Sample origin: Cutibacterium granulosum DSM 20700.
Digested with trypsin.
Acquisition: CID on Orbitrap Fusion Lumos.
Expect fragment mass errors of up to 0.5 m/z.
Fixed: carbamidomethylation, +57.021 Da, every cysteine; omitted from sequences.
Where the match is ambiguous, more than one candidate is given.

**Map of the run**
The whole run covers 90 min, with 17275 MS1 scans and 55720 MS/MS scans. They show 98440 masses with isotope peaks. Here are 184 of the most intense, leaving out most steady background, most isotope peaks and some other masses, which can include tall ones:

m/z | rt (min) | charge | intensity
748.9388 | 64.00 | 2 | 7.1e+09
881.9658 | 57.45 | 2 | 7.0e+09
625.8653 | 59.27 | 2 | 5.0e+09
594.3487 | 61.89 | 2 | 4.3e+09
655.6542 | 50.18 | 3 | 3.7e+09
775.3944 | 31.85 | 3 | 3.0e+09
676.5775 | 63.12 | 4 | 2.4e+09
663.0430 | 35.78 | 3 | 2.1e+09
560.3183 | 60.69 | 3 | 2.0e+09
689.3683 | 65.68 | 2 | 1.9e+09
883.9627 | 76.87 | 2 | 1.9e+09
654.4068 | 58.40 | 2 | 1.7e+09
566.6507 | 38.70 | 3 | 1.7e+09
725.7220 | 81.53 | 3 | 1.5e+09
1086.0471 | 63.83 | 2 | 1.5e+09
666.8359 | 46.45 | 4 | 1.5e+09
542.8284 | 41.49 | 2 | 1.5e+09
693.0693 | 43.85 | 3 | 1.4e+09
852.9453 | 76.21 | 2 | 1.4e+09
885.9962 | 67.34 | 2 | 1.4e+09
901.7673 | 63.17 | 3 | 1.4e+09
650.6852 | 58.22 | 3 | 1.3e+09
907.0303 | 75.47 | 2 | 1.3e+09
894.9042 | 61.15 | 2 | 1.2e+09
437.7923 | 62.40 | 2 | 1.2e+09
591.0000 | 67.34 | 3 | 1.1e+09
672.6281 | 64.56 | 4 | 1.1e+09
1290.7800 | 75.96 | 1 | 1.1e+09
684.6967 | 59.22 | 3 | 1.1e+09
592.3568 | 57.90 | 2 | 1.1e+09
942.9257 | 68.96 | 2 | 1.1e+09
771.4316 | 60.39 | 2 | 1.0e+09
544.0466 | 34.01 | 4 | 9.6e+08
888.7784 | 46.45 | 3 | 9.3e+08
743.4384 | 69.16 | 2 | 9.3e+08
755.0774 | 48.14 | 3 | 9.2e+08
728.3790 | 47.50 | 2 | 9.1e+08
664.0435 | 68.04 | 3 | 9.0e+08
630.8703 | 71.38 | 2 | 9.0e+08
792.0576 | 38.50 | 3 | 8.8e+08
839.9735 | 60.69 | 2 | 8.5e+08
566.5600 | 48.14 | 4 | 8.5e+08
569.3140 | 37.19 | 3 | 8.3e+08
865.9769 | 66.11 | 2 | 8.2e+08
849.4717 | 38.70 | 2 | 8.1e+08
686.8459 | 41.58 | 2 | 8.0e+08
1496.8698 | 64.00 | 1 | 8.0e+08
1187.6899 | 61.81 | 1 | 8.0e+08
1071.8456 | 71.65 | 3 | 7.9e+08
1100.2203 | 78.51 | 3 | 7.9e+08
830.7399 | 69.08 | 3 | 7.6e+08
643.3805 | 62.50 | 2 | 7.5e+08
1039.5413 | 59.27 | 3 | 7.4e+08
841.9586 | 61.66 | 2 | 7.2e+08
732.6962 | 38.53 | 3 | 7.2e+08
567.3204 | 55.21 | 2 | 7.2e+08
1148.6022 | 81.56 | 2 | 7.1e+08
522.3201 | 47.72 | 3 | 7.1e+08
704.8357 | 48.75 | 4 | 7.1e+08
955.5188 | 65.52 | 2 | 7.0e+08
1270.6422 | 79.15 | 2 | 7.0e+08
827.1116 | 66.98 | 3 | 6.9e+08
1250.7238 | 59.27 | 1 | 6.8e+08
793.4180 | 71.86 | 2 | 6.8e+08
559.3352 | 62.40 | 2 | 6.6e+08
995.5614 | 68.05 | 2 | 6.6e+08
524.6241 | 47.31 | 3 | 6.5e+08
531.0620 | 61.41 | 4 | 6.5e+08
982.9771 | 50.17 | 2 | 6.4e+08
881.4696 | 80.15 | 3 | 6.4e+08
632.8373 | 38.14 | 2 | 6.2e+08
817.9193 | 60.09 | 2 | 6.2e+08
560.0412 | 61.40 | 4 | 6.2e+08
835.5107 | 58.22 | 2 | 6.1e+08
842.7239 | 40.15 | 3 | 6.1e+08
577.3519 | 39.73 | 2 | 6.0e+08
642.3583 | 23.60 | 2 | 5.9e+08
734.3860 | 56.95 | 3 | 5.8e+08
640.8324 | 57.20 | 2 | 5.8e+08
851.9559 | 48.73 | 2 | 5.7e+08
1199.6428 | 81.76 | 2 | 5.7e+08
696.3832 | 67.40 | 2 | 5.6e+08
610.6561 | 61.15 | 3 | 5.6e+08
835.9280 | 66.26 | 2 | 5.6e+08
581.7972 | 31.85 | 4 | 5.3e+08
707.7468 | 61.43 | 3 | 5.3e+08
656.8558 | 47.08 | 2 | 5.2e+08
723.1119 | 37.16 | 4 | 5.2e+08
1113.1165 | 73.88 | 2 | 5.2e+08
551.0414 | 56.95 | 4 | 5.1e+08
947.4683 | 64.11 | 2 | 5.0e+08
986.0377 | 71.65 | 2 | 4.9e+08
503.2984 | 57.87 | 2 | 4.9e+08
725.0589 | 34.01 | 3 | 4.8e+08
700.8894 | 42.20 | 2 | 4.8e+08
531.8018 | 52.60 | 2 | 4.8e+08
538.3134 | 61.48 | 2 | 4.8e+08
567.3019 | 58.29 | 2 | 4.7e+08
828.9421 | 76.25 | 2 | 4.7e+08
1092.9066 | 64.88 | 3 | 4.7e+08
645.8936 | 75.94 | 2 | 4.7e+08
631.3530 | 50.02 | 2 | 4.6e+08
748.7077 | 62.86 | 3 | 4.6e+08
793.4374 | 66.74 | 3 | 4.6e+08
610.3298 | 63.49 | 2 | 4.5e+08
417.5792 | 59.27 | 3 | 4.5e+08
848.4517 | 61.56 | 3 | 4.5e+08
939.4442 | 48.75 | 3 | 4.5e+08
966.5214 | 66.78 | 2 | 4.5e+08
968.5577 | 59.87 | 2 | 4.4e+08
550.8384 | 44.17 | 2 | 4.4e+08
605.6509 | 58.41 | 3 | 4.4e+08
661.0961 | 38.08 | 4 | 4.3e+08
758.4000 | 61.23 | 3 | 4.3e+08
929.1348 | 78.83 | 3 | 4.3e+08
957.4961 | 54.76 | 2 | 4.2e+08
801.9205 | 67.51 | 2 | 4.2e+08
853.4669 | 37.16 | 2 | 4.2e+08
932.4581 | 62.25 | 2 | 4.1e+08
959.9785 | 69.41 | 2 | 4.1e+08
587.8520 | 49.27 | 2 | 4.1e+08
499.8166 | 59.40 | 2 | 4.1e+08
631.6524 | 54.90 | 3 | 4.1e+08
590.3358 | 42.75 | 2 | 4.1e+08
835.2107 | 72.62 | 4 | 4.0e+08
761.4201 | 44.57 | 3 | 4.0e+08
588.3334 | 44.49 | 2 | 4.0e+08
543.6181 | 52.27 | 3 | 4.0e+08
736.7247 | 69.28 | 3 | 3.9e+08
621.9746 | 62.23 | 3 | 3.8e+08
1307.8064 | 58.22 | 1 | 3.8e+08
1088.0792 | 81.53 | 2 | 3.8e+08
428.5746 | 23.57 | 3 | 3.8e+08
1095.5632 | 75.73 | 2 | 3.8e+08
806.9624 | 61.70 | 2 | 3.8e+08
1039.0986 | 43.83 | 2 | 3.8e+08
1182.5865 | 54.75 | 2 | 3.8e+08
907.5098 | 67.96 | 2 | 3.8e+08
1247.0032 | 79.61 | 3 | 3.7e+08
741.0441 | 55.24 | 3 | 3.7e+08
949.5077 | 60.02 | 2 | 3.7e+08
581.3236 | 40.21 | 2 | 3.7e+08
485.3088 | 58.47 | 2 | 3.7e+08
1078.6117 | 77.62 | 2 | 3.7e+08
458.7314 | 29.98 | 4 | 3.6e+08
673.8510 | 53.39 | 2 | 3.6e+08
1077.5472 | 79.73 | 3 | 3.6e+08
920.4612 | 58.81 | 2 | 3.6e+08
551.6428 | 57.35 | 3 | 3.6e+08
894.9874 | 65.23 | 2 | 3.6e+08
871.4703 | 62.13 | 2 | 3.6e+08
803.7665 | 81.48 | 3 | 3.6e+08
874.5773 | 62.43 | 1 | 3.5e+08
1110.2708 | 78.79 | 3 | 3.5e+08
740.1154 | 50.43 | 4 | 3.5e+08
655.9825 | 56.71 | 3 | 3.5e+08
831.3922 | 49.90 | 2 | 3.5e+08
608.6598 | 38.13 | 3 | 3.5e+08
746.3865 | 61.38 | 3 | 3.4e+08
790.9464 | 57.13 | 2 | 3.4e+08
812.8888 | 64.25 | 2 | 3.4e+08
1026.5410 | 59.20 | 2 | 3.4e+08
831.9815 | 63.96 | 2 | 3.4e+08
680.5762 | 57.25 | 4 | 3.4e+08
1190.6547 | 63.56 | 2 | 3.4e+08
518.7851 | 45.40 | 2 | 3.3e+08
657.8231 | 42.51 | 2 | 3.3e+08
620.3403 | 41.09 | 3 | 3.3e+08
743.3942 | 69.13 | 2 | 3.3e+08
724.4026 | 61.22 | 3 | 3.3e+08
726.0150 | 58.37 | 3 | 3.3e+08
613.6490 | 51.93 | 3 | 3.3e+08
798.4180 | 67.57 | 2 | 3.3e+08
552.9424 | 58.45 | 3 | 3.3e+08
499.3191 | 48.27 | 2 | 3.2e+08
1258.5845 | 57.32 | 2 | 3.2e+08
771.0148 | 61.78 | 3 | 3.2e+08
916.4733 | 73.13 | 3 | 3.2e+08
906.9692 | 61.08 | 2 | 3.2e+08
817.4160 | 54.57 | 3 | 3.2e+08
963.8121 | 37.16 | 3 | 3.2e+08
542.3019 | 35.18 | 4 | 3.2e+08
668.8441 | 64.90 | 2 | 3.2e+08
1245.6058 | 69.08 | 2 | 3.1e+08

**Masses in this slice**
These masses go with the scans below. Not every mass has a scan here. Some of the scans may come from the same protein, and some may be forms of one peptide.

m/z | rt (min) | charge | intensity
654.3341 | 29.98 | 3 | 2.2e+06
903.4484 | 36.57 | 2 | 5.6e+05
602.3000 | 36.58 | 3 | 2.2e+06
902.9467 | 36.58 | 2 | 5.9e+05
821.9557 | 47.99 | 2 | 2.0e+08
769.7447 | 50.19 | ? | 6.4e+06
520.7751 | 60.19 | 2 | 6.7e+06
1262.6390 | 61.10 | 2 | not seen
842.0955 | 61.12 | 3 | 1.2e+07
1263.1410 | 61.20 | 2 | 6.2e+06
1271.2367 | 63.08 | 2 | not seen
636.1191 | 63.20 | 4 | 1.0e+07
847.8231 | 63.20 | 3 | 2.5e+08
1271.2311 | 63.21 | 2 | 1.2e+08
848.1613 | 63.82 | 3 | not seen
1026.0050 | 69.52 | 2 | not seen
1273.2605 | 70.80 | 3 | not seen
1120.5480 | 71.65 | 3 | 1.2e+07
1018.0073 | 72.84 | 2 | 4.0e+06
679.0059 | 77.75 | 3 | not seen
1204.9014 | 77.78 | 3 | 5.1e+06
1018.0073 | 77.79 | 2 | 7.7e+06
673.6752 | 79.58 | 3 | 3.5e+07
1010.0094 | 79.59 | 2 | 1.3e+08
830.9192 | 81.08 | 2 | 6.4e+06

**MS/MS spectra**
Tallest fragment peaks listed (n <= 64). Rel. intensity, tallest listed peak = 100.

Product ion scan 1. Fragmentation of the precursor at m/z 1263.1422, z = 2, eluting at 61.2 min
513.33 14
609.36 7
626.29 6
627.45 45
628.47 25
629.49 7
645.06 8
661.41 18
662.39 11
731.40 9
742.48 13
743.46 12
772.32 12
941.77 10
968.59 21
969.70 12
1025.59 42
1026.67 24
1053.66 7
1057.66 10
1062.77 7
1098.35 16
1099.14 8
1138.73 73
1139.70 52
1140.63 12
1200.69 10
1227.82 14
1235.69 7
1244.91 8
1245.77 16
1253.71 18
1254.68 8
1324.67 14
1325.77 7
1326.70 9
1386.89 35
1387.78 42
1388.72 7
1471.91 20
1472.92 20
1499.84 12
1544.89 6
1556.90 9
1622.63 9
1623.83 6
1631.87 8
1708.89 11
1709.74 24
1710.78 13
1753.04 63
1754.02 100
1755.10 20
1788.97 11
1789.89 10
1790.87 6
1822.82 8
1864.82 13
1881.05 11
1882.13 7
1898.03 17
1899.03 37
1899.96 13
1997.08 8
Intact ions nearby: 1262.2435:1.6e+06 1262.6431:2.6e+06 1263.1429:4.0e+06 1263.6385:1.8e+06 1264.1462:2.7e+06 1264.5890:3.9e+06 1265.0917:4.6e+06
Proposed peptides:
  TLDAGADKPLAFADLGPEDNPALGR at M+1, probability 0.99
Fragment matches: y5 513.33; y6-H2O 609.36; b7-H2O 626.29; y6 627.45; y7 742.48; y15++ or b8 772.32; y9 968.59; y9 isotope 969.70; y10 1025.59; y10 isotope 1026.67; b11 1053.66; y21++ 1062.77; y22++ 1098.35; y11 1138.73; y11 isotope 1139.70; b12 1200.69; y12-H2O 1235.69; y13 1324.67; y13 isotope 1325.77; b14 1386.89; y14 1471.91; y14 isotope 1472.92; b15 1499.84; b16 1556.90; y17 1753.04; y18 1881.05; y18 isotope 1882.13; b19 1898.03

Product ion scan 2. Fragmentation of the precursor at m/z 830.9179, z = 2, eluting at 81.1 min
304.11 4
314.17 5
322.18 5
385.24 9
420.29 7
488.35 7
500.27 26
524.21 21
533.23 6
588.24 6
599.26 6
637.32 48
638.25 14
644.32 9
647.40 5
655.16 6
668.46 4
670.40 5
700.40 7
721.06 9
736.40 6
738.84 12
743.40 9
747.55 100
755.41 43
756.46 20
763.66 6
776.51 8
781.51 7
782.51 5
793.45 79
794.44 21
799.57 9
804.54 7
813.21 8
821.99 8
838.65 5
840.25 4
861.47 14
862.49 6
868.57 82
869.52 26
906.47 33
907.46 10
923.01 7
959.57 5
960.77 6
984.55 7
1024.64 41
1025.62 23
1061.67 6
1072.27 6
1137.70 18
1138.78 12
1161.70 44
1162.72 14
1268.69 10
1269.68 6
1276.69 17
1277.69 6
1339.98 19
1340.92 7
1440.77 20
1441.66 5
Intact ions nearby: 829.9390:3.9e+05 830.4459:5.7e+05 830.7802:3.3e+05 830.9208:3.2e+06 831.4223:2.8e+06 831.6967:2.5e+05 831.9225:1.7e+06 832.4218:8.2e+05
Proposed peptides:
  ALEADPSAIGVLMATAM, probability 0.99
Fragment matches: y3-H2O 304.11; b3 314.17; y3 322.18; b4 385.24; b5 500.27; y5 524.21; y6 637.32; y6 isotope 638.25; y7 736.40; b8 755.41; b8 isotope 756.46; y8 793.45; y8 isotope 794.44; precursor-H2O++ 821.99; b9 868.57; b9 isotope 869.52; y9 906.47; y10-H2O 959.57; b11 1024.64; b11 isotope 1025.62; b12 1137.70; b12 isotope 1138.78; y12 1161.70; y12 isotope 1162.72; b13 1268.69; b13 isotope 1269.68; y13 1276.69; y13 isotope 1277.69; b15 1440.77; b15 isotope 1441.66

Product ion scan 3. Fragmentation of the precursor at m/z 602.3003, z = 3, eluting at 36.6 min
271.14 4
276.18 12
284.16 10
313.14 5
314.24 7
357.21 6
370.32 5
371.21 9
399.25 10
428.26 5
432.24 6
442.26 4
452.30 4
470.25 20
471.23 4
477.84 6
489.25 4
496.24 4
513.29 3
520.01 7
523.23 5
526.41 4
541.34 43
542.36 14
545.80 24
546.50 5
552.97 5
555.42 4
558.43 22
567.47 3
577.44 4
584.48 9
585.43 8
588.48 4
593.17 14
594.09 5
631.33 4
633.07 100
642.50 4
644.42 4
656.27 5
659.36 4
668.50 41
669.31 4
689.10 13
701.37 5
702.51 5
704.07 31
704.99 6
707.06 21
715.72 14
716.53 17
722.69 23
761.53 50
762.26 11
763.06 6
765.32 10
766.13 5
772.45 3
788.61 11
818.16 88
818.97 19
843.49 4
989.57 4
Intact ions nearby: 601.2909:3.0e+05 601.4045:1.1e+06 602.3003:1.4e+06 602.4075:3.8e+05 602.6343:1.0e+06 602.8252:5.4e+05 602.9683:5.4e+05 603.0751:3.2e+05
Proposed peptides:
  AVLDAAPEGPAHLGDDTR, probability 0.99
Fragment matches: y2 276.18; b3 284.16; a4 371.21; b4 399.25; b5 470.25; b5 isotope 471.23; y4-NH3 489.25; b6 541.34; b6 isotope 542.36; y16+++ 545.80; y11++ 584.48; y12++ 633.07; y13++ 668.50; y14++ 704.07; y15++ 761.53; b16++ 765.32; y16++ 818.16

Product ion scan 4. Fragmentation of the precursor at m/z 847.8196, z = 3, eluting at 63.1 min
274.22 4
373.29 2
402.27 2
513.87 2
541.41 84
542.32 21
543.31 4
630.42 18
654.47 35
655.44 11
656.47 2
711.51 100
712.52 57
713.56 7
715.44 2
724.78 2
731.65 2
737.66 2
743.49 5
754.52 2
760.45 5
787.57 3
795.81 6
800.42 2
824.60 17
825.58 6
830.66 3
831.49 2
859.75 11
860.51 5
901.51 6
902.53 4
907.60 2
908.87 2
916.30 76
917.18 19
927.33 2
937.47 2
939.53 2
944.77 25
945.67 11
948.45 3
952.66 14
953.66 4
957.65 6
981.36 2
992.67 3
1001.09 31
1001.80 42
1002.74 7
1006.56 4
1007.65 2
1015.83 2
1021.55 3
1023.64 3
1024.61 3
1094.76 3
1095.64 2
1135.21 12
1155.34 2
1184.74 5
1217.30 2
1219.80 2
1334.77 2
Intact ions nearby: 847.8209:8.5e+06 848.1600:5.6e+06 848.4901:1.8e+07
Proposed peptides:
  GLVTAAGGPTSHTAILAAQIGIPAVVR, probability 0.99
Fragment matches: y2 274.22; y3 373.29; y5 541.41; y5 isotope 542.32; y6 654.47; y6 isotope 655.44; y7 711.51; y7 isotope 712.52; b16-H2O++ 715.44; y8 824.60; b19++ 859.75; b20++ 916.30; b21++ 944.77; y9 952.66; y9 isotope 953.66; b22++ 1001.09; a12 1021.55; y10 1023.64; y11 1094.76; y11 isotope 1095.64; b15 1334.77

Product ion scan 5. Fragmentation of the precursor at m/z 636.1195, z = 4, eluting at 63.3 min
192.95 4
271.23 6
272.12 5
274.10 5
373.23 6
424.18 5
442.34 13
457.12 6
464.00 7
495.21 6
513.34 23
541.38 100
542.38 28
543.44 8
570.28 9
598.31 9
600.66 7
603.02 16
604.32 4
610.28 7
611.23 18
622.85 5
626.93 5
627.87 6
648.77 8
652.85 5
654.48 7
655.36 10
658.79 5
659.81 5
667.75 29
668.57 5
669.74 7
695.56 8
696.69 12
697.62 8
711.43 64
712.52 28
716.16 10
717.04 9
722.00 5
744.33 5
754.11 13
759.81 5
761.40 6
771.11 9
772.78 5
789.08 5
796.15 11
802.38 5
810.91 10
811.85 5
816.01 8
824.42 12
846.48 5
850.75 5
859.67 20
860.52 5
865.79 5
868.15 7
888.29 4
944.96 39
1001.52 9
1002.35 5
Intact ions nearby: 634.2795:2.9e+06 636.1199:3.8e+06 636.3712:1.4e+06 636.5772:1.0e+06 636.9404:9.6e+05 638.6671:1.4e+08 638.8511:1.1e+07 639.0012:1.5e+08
Same neutral mass as scan 4, at another charge and at about the same time. Shared peaks include scan 4's b21++, b22++, y2, y3, y5, y6, y7 and y8.
Proposed peptides:
  GLVTAAGGPTSHTAILAAQIGIPAVVR, probability 0.99
Fragment matches: y5++ 271.23; y2 274.10; y3 373.23; b5 442.34; b6 513.34; y5 541.38; b7 570.28; b14++ 611.23; y6 654.48; b15++ 667.75; y14++ 696.69; y7 711.43; y7 isotope 712.52; y8 824.42; b19++ 859.67; b21++ 944.96; b22++ 1001.52

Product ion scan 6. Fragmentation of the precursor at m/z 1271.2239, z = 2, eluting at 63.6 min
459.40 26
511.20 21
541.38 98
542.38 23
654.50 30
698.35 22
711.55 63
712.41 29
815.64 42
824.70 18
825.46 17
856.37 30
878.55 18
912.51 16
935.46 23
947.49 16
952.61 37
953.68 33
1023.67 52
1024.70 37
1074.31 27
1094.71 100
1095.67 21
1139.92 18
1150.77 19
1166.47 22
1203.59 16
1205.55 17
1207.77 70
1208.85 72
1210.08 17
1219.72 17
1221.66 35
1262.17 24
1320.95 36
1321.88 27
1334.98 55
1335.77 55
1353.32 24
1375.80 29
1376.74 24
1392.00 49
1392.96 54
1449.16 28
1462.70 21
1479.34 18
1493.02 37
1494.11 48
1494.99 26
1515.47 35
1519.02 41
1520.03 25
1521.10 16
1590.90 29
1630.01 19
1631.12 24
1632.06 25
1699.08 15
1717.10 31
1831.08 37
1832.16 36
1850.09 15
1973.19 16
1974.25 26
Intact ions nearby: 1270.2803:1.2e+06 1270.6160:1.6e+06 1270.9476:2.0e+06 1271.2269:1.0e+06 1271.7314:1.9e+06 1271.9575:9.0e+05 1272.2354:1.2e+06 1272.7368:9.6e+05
The same neutral mass as scan 4, in a different charge state. Recurring here: that scan's y5, y6, y7, y8, y9, y10 and y11.
Proposed peptides:
  GLVTAAGGPTSHTAILAAQIGIPAVVR, probability 0.90
Fragment matches: y5 541.38; y6 654.50; y7 711.55; y7 isotope 712.41; y16++ 815.64; y8 824.70; b11 912.51; y9 952.61; y10 1023.67; y10 isotope 1024.70; y11 1094.71; y11 isotope 1095.67; b13 1150.77; b14-H2O 1203.59; y12 1207.77; b14 1221.66; precursor-H2O++ 1262.17; y13 1320.95; y13 isotope 1321.88; y14 1392.00; y15 1493.02; b17 1519.02; b17 isotope 1520.03; y16 1630.01; y17-H2O 1699.08; y17 1717.10; b20 1831.08; b20 isotope 1832.16; a22 1973.19

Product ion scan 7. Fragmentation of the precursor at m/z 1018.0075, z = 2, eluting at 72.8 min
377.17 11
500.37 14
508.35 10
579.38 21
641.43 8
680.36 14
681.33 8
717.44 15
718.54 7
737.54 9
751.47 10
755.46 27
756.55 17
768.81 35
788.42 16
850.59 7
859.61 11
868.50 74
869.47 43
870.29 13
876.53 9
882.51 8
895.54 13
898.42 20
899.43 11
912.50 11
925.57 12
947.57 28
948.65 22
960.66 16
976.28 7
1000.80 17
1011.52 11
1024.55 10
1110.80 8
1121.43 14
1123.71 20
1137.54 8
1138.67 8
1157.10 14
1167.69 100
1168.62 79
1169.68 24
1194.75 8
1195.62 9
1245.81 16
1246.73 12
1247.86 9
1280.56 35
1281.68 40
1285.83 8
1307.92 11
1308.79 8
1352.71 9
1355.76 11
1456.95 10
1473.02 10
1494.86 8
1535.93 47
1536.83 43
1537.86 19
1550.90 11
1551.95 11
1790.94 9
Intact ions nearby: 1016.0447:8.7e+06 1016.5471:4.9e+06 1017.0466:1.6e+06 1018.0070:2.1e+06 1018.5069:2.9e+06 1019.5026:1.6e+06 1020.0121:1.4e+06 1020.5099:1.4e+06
Compared with scan 2, this peptide measures about 374.18 Da heavier. Recurring here: scan 2's b5, b8, b9 and b11. Moved by the same mass: that scan's y5 to 898.42 (y8 here), y6 to 1011.52 (y9 here), y8 to 1167.69 (y11 here), y9 to 1280.56 (y12 here), y12 to 1535.93 (y15 here).
Proposed peptides:
  ALEADPSAIGVLM[Oxidation]ATAMMAR, probability 0.99
Fragment matches: y3 377.17; b5 500.37; y4 508.35; y5 or b6-H2O 579.38; y6 680.36; b8-H2O 737.54; y7 751.47; b8 755.46; b8 isotope 756.55; y15++ 768.81; b9-H2O 850.59; b9 868.50; b9 isotope 869.47; y8 898.42; y8 isotope 899.43; b10 925.57; y9 1011.52; b11 1024.55; y11 1167.69; y11 isotope 1168.62; y12 1280.56; b14 1355.76; b15 1456.95; y15 1535.93; y15 isotope 1536.83

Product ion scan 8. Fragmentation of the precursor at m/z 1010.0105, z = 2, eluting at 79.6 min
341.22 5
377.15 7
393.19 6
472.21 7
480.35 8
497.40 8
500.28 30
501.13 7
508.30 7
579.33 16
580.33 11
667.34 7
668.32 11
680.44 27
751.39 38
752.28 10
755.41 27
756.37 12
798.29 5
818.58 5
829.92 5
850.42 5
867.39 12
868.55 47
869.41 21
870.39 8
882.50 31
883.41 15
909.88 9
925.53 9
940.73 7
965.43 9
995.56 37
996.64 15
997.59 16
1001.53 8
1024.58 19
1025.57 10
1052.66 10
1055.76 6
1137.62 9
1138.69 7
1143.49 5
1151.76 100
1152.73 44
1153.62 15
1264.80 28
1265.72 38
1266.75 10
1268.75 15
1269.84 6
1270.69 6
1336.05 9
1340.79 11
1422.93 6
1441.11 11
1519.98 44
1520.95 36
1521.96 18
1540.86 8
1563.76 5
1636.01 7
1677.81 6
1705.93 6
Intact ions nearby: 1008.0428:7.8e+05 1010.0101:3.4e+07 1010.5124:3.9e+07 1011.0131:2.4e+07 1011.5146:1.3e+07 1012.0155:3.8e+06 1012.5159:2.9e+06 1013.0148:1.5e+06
Compared with scan 7, this peptide measures about 15.99 Da lighter. Shared peaks include that scan's b8, b9, b10, b11, y3, y4, y6 and y7. Moved by the same mass: scan 7's y8 to 882.50, y9 to 995.56, y11 to 1151.76, y12 to 1264.80, y15 to 1519.98.
Proposed peptides:
  ALEADPSAIGVLMATAMMAR, probability 0.99
Fragment matches: y3 377.15; a5 472.21; b5 500.28; b5 isotope 501.13; y4 508.30; y5 or b6-H2O 579.33; b7-NH3 667.34; y13++ 668.32; y6 680.44; y7 751.39; y7 isotope 752.28; b8 755.41; b8 isotope 756.37; b9-H2O 850.42; b9 868.55; b9 isotope 869.41; y8 882.50; y8 isotope 883.41; b10 925.53; y9 995.56; y9 isotope 996.64; b11 1024.58; b11 isotope 1025.57; b12 1137.62; b12 isotope 1138.69; y11 1151.76; y11 isotope 1152.73; y12 1264.80; b13 1268.75; b13 isotope 1269.84; y15 1519.98; y15 isotope 1520.95; y17 1705.93

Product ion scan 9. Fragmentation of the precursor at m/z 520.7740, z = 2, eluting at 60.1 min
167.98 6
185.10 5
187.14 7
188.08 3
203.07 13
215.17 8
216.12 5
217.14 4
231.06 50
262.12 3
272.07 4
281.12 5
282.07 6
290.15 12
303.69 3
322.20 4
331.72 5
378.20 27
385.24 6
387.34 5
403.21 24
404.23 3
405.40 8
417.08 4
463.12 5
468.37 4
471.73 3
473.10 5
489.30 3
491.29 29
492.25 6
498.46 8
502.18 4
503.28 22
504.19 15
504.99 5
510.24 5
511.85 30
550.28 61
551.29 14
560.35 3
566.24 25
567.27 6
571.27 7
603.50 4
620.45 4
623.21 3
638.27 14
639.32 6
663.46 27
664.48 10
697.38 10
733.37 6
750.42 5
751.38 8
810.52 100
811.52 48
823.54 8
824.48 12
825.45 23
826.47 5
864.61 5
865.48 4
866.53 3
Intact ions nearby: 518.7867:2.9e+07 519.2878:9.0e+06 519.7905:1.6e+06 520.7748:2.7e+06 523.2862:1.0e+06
Proposed peptides:
  TEFLFLDR, probability 0.99
Fragment matches: a2 203.07; b2 231.06; y2 290.15; b3 378.20; y3-H2O 385.24; y3 403.21; y3 isotope 404.23; b4 491.29; b4 isotope 492.25; precursor-H2O++ 511.85; y4 550.28; y4 isotope 551.29; b5 638.27; b5 isotope 639.32; y5 663.46; y5 isotope 664.48; b6-H2O 733.37; b6 751.38; y6 810.52; y6 isotope 811.52

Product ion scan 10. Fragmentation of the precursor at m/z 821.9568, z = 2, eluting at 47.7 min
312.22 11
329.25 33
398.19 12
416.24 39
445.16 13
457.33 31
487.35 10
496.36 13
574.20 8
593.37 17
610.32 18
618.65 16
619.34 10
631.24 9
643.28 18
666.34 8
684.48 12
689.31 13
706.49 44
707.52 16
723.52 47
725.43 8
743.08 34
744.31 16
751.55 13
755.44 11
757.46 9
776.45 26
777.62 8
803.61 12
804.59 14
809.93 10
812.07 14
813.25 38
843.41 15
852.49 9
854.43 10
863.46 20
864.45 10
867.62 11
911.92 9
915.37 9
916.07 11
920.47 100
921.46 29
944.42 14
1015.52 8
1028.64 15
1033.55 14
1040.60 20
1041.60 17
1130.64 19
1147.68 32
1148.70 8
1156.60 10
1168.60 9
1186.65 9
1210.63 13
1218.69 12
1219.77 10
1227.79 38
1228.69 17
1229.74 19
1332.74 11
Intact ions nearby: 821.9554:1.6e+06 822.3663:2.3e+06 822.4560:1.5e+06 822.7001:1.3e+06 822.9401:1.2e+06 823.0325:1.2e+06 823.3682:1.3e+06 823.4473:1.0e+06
Proposed peptides:
  VLVLANIGSSSDAPTAK, probability 0.99
Fragment matches: b3 312.22; y4 416.24; y5 487.35; b5 496.36; y12++ 574.20; b6-NH3 593.37; y14++ 666.34; y7 689.31; b7-NH3 706.49; b7-NH3 isotope 707.52; b7 723.52; y8 776.45; y8 isotope 777.62; precursor-H2O++ 813.25; y9 863.46; y9 isotope 864.45; b9 867.62; y10 920.47; y10 isotope 921.46; y11-H2O 1015.52; y11 1033.55; y12 1147.68; y12 isotope 1148.70; b12 1156.60; b13-NH3 1210.63; y13 1218.69; y13 isotope 1219.77; b13 1227.79; b13 isotope 1228.69

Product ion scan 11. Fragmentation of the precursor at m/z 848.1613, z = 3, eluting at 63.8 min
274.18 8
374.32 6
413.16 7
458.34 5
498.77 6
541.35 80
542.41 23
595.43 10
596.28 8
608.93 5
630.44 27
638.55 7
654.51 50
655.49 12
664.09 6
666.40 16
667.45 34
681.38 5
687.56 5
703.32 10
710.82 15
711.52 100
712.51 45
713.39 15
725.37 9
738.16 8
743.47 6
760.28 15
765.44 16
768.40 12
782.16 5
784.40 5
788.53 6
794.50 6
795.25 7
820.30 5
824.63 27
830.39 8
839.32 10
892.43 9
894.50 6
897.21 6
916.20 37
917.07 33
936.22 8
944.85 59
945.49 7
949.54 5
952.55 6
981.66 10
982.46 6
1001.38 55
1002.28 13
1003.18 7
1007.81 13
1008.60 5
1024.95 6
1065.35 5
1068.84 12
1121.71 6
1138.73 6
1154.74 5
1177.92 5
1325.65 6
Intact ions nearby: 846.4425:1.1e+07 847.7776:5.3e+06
Proposed peptides:
  GLVTAAGGPTSHTAILAAQIGIPAVVR at M+1, probability 0.90
Fragment matches: y2 274.18; y5 541.35; y5 isotope 542.41; y6 654.51; y6 isotope 655.49; y7 711.52; y7 isotope 712.51; y15-H2O++ 738.16; b17++ 760.28; y8 824.63; b11-H2O 894.50; b20++ 916.20; b21++ 944.85; y9 952.55; b22++ 1001.38

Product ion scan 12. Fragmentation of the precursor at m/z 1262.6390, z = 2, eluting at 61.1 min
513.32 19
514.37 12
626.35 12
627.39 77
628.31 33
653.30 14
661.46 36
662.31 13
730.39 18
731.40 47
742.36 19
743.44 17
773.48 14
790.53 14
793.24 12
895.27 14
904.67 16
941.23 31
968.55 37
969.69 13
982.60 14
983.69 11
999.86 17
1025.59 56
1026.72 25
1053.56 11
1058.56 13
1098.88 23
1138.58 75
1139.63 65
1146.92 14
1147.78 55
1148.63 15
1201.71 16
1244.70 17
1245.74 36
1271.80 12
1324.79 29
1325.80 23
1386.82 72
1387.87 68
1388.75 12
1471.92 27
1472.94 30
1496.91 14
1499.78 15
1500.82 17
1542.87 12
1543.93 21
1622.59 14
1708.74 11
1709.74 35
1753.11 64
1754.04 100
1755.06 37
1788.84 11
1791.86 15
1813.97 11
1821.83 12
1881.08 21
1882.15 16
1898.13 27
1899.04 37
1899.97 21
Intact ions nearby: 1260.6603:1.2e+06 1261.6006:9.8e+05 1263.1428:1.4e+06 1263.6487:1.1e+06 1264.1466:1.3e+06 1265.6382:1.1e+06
Proposed peptides:
  TLDAGADKPLAFADLGPEDNPALGR, probability 0.99
Fragment matches: y5 513.32; b7-H2O 626.35; y6 627.39; y6 isotope 628.31; y7 742.36; y18++ 941.23; y9 968.55; y9 isotope 969.69; b10 982.60; b10 isotope 983.69; y10 1025.59; y10 isotope 1026.72; b11 1053.56; y11 1138.58; y11 isotope 1139.63; b13 1271.80; y13 1324.79; y13 isotope 1325.80; b14 1386.82; b14 isotope 1387.87; y14 1471.92; y14 isotope 1472.94; b15 1499.78; b15 isotope 1500.82; y15 1542.87; y17 1753.11; y18 1881.08; y18 isotope 1882.15; b19 1898.13; b19 isotope 1899.04

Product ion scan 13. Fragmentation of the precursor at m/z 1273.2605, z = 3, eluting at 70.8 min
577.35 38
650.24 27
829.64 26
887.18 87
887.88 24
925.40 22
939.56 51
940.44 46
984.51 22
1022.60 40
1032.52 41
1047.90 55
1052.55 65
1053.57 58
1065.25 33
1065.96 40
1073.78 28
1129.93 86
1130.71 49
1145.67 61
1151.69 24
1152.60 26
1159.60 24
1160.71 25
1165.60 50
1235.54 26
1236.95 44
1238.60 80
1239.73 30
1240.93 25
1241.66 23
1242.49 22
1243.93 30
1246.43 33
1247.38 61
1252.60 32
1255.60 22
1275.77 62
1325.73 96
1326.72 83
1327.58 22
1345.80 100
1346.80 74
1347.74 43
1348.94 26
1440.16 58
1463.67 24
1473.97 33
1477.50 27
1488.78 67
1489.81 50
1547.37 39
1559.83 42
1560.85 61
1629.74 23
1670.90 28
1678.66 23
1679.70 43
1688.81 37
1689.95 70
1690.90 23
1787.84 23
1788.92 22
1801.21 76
Proposed peptides:
  TEFLFLDRHDAPSQ[Deamidated]DEQVEAYSSVLNTFDEDAK, probability 0.35
  TEFLFLDRHDAPSQDEQ[Deamidated]VEAYSSVLNTFDEDAK, probability 0.30
  TEFLFLDRHDAPSQDEQVEAYSSVLNTFDEDAK at M+1, probability 0.15
Fragment matches (first sequence): y5 577.35; b15++ 887.88; y8 939.56; b8 1022.60; b27+++ 1032.52; y9 1052.55; b18++ 1065.96; b19++ 1129.93; y10 1151.69; b9 1159.60; b20++ 1165.60; y22++ 1236.95; y11 1238.60; y11 isotope 1239.73; b21++ 1247.38; y12 1325.73; y12 isotope 1326.72; b11 1345.80; b11 isotope 1346.80; b25++ 1440.16; y13 1488.78; y13 isotope 1489.81; y14 1559.83; b29++ 1678.66; y15 1688.81; y16 1787.84; y16 isotope 1788.92; b31++ 1801.21

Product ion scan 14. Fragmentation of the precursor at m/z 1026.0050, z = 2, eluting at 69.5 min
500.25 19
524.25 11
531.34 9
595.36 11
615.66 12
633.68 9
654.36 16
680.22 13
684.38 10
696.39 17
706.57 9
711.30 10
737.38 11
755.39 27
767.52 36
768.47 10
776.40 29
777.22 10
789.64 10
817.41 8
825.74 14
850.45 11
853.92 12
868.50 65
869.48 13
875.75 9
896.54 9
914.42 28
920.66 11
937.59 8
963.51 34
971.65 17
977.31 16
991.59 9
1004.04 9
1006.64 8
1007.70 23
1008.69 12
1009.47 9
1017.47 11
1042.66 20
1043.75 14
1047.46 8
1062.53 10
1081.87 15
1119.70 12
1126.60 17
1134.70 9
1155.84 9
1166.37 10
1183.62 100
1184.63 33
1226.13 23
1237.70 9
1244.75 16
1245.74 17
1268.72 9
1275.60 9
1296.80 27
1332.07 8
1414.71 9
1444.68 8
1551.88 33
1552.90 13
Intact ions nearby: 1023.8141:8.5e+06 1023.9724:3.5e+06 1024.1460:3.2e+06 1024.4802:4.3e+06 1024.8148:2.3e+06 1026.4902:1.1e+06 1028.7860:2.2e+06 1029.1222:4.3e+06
Compared with scan 7, this peptide measures about 15.99 Da heavier. Recurring here: scan 7's b5, b8 and b9. Shifted by that mass: scan 7's y4 to 524.25, y6 to 696.39, y7 to 767.52, y8 to 914.42, y11 to 1183.62.
Proposed peptides:
  ALEADPSAIGVLM[Oxidation]ATAM[Oxidation]MAR, probability 0.50
  ALEADPSAIGVLM[Oxidation]ATAMM[Oxidation]AR, probability 0.50
Fragment matches (first sequence): b5 500.25; y4 524.25; y5 595.36; b7 684.38; y6 696.39; b8-H2O 737.38; b8 755.39; y7 767.52; y7 isotope 768.47; y15++ 776.40; b9-H2O 850.45; b9 868.50; y8 914.42; b11-H2O 1006.64; b12-H2O 1119.70; y10 1126.60; y11 1183.62; y11 isotope 1184.63; y12 1296.80; y15 1551.88; y15 isotope 1552.90

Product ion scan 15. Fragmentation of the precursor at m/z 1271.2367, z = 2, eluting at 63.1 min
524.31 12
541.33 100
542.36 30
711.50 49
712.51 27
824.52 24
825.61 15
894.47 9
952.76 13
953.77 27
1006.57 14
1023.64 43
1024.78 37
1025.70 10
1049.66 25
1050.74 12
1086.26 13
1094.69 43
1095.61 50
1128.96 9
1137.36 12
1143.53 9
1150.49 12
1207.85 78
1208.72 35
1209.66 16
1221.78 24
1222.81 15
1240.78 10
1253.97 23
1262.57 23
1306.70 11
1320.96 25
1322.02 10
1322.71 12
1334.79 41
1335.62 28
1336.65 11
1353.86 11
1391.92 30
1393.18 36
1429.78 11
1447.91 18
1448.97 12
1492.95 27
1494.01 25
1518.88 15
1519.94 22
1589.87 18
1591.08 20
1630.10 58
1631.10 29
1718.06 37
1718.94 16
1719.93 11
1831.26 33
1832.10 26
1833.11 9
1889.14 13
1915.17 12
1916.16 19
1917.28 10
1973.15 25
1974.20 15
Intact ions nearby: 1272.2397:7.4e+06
Same neutral mass as scan 5, in a different charge state and at about the same time. Recurring here: scan 5's y5, y7 and y8.
Proposed peptides:
  GLVTAAGGPTSHTAILAAQIGIPAVVR, probability 0.99
Fragment matches: y5-NH3 524.31; y5 541.33; y5 isotope 542.36; y7 711.50; y7 isotope 712.51; y8 824.52; b11-H2O 894.47; y9 952.76; y10 1023.64; b12 1049.66; b12 isotope 1050.74; y23++ 1086.26; y11 1094.69; y12 1207.85; y12 isotope 1208.72; b14 1221.78; b14 isotope 1222.81; precursor-H2O++ 1262.57; y13 1320.96; y13 isotope 1322.02; b15 1334.79; b15 isotope 1335.62; y14 1391.92; b16-H2O 1429.78; b16 1447.91; b16 isotope 1448.97; y15 1492.95; y15 isotope 1494.01; b17 1518.88; b18 1589.87; y16 1630.10; y16 isotope 1631.10; b19 1718.06; b19 isotope 1718.94; b20 1831.26; b20 isotope 1832.10; y19 1915.17

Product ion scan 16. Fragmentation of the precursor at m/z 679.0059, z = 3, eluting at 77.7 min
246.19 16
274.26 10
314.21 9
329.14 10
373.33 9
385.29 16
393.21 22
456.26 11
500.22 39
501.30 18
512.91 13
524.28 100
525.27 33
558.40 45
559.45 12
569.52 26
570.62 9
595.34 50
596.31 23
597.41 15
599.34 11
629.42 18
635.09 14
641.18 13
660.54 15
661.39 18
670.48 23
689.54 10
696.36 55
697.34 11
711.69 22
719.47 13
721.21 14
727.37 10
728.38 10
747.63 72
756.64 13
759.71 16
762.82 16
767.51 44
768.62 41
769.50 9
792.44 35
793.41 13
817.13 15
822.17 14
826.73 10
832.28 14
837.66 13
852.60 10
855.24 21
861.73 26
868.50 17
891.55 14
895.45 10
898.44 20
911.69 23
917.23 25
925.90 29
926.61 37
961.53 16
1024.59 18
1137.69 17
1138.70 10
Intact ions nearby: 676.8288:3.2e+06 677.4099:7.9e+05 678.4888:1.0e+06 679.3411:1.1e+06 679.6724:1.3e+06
The same neutral mass as scan 7, at another charge, but 5 min later. A modification may sit on another residue here, which would move the fragments between the two sites. Shared peaks include that scan's b5, b9, b11 and y8.
Proposed peptides:
  ALEADPSAIGVLMATAMM[Oxidation]AR, probability 0.95
Fragment matches: y2 246.19; b3 314.21; b4 385.29; y3 393.21; b5 500.22; b11++ 512.91; y4 524.28; y4 isotope 525.27; b12++ 569.52; y5 595.34; y5 isotope 596.31; b13++ 635.09; y12++ 641.18; b14-H2O++ 661.39; b14++ 670.48; y6 696.36; y6 isotope 697.34; b15++ 721.21; a8 727.37; b16-H2O++ 747.63; b16++ 756.64; y7 767.51; b17++ 822.17; y17++ 861.73; b9 868.50; b18++ 895.45; y8 898.44; y18++ 925.90; b11 1024.59; b12 1137.69; b12 isotope 1138.70

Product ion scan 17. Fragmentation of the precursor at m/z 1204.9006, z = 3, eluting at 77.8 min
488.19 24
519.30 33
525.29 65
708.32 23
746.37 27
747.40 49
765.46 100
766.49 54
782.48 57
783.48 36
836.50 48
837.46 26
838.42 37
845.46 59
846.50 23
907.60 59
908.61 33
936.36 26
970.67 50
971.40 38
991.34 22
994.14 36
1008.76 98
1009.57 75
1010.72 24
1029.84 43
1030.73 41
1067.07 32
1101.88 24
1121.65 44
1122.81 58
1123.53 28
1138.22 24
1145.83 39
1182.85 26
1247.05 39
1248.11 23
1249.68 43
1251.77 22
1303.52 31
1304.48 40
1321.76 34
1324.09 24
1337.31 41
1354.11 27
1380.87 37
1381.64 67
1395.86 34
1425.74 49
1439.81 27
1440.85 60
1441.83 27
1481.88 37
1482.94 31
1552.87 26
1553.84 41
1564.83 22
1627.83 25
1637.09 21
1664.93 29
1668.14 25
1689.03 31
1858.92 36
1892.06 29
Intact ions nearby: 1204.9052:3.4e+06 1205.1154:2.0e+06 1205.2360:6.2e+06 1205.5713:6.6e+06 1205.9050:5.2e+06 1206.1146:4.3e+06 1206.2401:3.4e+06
Proposed peptides:
  THLEEGDGPAHALWGAIDDFCAQLTAAGGYLAER, probability 0.90
Fragment matches: y6 708.32; y7 765.46; y7 isotope 766.49; b7 782.48; b7 isotope 783.48; y8 836.50; y8 isotope 837.46; y9 907.60; y9 isotope 908.61; b9 or b18++ 936.36; y10 1008.76; y10 isotope 1009.57; b20++ 1067.07; y11 1121.65; b21-H2O++ 1138.22; b22++ 1182.85; y12 1249.68; b24++ or y24++ 1303.52; b25++ 1354.11; b29++ 1481.88; y15 1627.83

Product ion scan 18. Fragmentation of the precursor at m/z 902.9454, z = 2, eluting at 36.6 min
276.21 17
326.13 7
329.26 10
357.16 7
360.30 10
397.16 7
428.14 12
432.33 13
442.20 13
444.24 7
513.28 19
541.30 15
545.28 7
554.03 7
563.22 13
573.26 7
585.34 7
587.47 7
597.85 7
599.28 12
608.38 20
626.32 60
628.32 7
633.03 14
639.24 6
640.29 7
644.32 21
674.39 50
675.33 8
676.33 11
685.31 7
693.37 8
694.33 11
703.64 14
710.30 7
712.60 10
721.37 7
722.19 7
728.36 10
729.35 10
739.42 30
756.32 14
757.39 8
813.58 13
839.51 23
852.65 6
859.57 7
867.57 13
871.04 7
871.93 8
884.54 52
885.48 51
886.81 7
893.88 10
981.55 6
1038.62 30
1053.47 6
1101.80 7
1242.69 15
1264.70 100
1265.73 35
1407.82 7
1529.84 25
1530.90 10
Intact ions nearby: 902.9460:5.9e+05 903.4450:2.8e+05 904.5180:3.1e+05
Same neutral mass as scan 3, in a different charge state and at about the same time. Shared peaks include that scan's b6, y2 and y12++.
Proposed peptides:
  AVLDAAPEGPAHLGDDTR, probability 0.99
Fragment matches: y2 276.21; a6 513.28; b6 541.30; y5-H2O 545.28; y5 563.22; y12++ 633.03; y6 676.33; a8 739.42; y7 813.58; y17++ or y8-NH3 867.57; y8 884.54; precursor-H2O++ 893.88; y9 981.55; y10 1038.62; a12 1101.80; b13 1242.69; y12 1264.70; y12 isotope 1265.73; b16 1529.84; b16 isotope 1530.90

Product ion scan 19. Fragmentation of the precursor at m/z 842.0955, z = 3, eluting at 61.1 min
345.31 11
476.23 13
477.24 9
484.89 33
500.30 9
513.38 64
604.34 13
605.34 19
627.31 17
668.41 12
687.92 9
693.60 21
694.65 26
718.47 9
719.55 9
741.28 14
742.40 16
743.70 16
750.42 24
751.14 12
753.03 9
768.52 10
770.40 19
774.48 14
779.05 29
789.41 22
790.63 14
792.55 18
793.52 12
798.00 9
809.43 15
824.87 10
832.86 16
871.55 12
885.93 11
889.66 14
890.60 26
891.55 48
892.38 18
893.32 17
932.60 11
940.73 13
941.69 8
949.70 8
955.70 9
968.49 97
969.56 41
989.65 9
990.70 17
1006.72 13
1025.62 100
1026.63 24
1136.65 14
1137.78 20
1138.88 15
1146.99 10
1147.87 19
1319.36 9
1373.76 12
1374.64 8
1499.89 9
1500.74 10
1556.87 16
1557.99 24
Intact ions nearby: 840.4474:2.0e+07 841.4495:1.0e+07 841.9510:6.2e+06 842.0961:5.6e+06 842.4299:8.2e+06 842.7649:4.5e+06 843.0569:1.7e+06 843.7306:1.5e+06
The same neutral mass as scan 12, at another charge and at about the same time. Shared peaks include that scan's b15, y5, y7, y9 and y10.
Proposed peptides:
  TLDAGADKPLAFADLGPEDNPALGR, probability 0.90
Fragment matches: y3 345.31; y9++ 484.89; y5 513.38; y6 or y12++ 627.31; y7 742.40; b15++ 750.42; b16++ 779.05; y8 871.55; b18++ 891.55; b19++ 949.70; y9 968.49; y9 isotope 969.56; b20++ 1006.72; y10 1025.62; y10 isotope 1026.63; b15 1499.89; b15 isotope 1500.74; b16 1556.87

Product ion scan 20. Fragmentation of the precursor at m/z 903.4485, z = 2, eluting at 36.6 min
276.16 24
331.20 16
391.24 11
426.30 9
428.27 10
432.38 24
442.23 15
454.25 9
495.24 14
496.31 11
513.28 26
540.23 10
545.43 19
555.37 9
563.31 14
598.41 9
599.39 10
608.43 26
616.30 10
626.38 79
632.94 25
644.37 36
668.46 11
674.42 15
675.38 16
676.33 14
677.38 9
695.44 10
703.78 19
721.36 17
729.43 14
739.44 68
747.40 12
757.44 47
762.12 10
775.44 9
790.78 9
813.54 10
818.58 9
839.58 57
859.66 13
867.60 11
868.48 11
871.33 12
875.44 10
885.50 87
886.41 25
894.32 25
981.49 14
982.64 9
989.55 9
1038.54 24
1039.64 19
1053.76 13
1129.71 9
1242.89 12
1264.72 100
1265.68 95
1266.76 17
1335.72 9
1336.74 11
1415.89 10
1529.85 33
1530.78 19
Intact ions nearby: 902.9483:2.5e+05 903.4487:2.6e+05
Proposed peptides:
  AVLDAAPEGPAHLGDDTR at M+1, probability 0.99
Fragment matches: y2 276.16; y3 391.24; a5 442.23; a6 513.28; y5 563.31; y12++ 632.94; y13++ 668.46; a8 739.44; y7 813.54; y17++ or y8-NH3 867.60; precursor-H2O++ 894.32; y9 981.49; y9 isotope 982.64; y10 1038.54; y10 isotope 1039.64; b12 1129.71; b13 1242.89; y12 1264.72; y12 isotope 1265.68; y13 1335.72; b16 1529.85; b16 isotope 1530.78

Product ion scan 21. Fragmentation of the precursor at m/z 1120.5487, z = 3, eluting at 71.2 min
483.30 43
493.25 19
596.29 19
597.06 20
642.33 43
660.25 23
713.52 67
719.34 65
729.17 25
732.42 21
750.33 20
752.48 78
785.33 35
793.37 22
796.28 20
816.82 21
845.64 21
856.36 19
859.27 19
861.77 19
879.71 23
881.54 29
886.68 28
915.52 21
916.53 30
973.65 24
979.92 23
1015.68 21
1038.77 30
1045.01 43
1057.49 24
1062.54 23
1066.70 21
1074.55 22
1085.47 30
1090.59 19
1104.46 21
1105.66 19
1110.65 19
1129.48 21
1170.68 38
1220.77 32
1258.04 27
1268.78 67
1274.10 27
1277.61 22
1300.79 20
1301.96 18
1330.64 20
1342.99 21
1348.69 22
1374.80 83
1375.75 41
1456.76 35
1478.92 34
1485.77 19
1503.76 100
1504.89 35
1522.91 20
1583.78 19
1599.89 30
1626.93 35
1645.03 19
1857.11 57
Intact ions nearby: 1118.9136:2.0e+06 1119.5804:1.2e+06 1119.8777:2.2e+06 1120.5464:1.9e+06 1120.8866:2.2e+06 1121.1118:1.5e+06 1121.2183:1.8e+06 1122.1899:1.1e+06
Proposed peptides:
  EVESGTELALDGVSGTVLVEPDEQSVTQLSDR, probability 0.90
Fragment matches: y6 719.34; b7 732.42; y13++ 752.48; b8 845.64; b18++ 879.71; b9 916.53; y9-H2O 1015.68; b22-H2O++ 1090.59; y24++ 1258.04; y11 1277.61; b13 1300.79; b13 isotope 1301.96; y12 1374.80; y12 isotope 1375.75; y13-H2O 1485.77; y13 1503.76; y13 isotope 1504.89; b17 1645.03; b19 1857.11

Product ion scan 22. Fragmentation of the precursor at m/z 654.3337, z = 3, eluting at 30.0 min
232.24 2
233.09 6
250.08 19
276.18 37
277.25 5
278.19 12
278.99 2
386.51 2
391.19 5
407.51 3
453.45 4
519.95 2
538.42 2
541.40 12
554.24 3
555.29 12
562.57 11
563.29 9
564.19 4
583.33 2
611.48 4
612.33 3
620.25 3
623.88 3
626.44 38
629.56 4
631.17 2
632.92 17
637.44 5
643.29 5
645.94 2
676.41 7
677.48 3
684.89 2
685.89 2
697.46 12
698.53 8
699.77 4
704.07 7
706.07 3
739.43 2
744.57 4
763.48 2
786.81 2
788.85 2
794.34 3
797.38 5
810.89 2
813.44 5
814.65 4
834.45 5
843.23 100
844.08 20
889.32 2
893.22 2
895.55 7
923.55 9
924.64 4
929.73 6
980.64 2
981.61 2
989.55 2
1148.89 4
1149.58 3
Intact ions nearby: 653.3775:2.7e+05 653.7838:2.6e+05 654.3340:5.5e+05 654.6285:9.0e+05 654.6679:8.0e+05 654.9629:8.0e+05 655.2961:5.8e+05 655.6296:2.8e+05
Against scan 3, this peptide measures about 156.10 Da heavier. Recurring here: scan 3's y2, y12++ and y14++. Moved by the same mass, divided by the ion's charge: that scan's b4 to 555.29 (b5 here), b5 to 626.44 (b6 here), b6 to 697.46 (b7 here), b16++ to 843.23 (b17++ here).
Proposed peptides:
  RAVLDAAPEGPAHLGDDTR, probability 0.99
Fragment matches: y2 276.18; b5++ 278.19; y3 391.19; b5 555.29; b17+++ 562.57; y5 563.29; y5 isotope 564.19; b6 626.44; y12++ 632.92; b13++ 643.29; y6 676.41; y6 isotope 677.48; b7 697.46; y14++ 704.07; y7 813.44; b17++ 843.23; b9 923.55; b9 isotope 924.64; b10 980.64; y11-H2O 1149.58

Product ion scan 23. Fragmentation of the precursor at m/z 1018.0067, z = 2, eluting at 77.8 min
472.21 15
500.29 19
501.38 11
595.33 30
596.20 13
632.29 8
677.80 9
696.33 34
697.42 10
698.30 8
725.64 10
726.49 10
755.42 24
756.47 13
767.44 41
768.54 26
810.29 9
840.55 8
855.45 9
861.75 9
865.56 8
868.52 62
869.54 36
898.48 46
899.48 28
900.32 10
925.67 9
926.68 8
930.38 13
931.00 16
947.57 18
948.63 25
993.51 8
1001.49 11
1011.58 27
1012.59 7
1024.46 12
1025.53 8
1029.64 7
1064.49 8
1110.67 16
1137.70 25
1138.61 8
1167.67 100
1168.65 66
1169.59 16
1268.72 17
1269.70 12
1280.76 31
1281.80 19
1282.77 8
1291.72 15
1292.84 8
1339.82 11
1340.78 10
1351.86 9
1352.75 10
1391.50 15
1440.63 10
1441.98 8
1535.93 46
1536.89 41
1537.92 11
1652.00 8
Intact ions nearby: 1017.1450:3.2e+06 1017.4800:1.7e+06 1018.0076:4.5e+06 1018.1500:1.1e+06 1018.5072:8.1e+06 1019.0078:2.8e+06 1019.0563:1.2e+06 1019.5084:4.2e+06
The same precursor as scan 7, but 5 min later. A modification may sit on another residue here, which would move the fragments between the two sites. The peaks in common include that scan's b9, b10, b11, y8, y9, y11, y12 and y15.
Proposed peptides:
  ALEADPSAIGVLMATAM[Oxidation]MAR, probability 0.55
  ALEADPSAIGVLMATAMM[Oxidation]AR, probability 0.45
Fragment matches (first sequence): b5 500.29; y5 595.33; y5 isotope 596.20; y6 696.33; y6 isotope 697.42; b8 755.42; b8 isotope 756.47; y7 767.44; y7 isotope 768.54; a9 840.55; y17++ 861.75; b9 868.52; b9 isotope 869.54; y8 898.48; y8 isotope 899.48; b10 925.67; y9-H2O 993.51; y9 1011.58; y9 isotope 1012.59; b11 1024.46; b11 isotope 1025.53; y10 1110.67; b12 1137.70; b12 isotope 1138.61; y11 1167.67; y11 isotope 1168.65; b13 1268.72; b13 isotope 1269.70; y12 1280.76; y12 isotope 1281.80; b14 1339.82; b14 isotope 1340.78; y13 1351.86; y15 1535.93; y15 isotope 1536.89

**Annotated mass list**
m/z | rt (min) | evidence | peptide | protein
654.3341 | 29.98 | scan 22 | RAVLDAAPEGPAHLGDDTR | Phosphoenolpyruvate-protein phosphotransferase (A0A9X5R305)
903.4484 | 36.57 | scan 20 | AVLDAAPEGPAHLGDDTR at M+1 | Phosphoenolpyruvate-protein phosphotransferase (A0A9X5R305)
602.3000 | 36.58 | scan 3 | AVLDAAPEGPAHLGDDTR | Phosphoenolpyruvate-protein phosphotransferase (A0A9X5R305)
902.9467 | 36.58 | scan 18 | AVLDAAPEGPAHLGDDTR | Phosphoenolpyruvate-protein phosphotransferase (A0A9X5R305)
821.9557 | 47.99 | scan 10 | VLVLANIGSSSDAPTAK | Phosphoenolpyruvate-protein phosphotransferase (A0A9X5R305)
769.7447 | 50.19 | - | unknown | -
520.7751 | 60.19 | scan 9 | TEFLFLDR | Phosphoenolpyruvate-protein phosphotransferase (A0A9X5R305)
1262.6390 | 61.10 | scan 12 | TLDAGADKPLAFADLGPEDNPALGR | Phosphoenolpyruvate-protein phosphotransferase (A0A9X5R305)
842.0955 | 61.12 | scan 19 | TLDAGADKPLAFADLGPEDNPALGR | Phosphoenolpyruvate-protein phosphotransferase (A0A9X5R305)
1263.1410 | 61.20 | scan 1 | TLDAGADKPLAFADLGPEDNPALGR at M+1 | Phosphoenolpyruvate-protein phosphotransferase (A0A9X5R305)
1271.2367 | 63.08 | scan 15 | GLVTAAGGPTSHTAILAAQIGIPAVVR | Phosphoenolpyruvate-protein phosphotransferase (A0A9X5R305)
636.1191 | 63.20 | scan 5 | GLVTAAGGPTSHTAILAAQIGIPAVVR | Phosphoenolpyruvate-protein phosphotransferase (A0A9X5R305)
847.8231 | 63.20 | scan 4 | GLVTAAGGPTSHTAILAAQIGIPAVVR | Phosphoenolpyruvate-protein phosphotransferase (A0A9X5R305)
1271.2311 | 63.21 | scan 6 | GLVTAAGGPTSHTAILAAQIGIPAVVR | Phosphoenolpyruvate-protein phosphotransferase (A0A9X5R305)
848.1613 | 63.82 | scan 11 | GLVTAAGGPTSHTAILAAQIGIPAVVR at M+1 | Phosphoenolpyruvate-protein phosphotransferase (A0A9X5R305)
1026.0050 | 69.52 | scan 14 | ALEADPSAIGVLM[Oxidation]ATAM[Oxidation]MAR (site uncertain) | Phosphoenolpyruvate-protein phosphotransferase (A0A9X5R305)
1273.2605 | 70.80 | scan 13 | TEFLFLDRHDAPSQ[Deamidated]DEQVEAYSSVLNTFDEDAK (only a guess) | Phosphoenolpyruvate-protein phosphotransferase (A0A9X5R305), if the peptide is right
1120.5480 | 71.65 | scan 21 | EVESGTELALDGVSGTVLVEPDEQSVTQLSDR | Phosphoenolpyruvate-protein phosphotransferase (A0A9X5R305)
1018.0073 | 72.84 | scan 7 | ALEADPSAIGVLM[Oxidation]ATAMMAR | Phosphoenolpyruvate-protein phosphotransferase (A0A9X5R305)
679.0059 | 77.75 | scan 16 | ALEADPSAIGVLMATAMM[Oxidation]AR | Phosphoenolpyruvate-protein phosphotransferase (A0A9X5R305)
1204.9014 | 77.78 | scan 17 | THLEEGDGPAHALWGAIDDFCAQLTAAGGYLAER | Phosphoenolpyruvate-protein phosphotransferase (A0A9X5R305)
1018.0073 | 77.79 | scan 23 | ALEADPSAIGVLMATAM[Oxidation]MAR (site uncertain) | Phosphoenolpyruvate-protein phosphotransferase (A0A9X5R305)
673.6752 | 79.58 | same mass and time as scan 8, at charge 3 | ALEADPSAIGVLMATAMMAR | Phosphoenolpyruvate-protein phosphotransferase (A0A9X5R305)
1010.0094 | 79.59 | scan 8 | ALEADPSAIGVLMATAMMAR | Phosphoenolpyruvate-protein phosphotransferase (A0A9X5R305)
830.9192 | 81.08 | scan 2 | ALEADPSAIGVLMATAM | Phosphoenolpyruvate-protein phosphotransferase (A0A9X5R305)

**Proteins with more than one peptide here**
- Scans 1, 2, 3, 4, 5, 6, 7, 8, 9, 10, 11, 12, 14, 15, 16, 17, 18, 19, 20, 21, 22 and 23: 10 peptides of Phosphoenolpyruvate-protein phosphotransferase (L860_09580, A0A9X5R305). These scans cover residues 58-77, 87-120, 172-198, 204-235, 240-275, 287-294 and 324-348 of its 557 residues. Scan 13 may belong here too.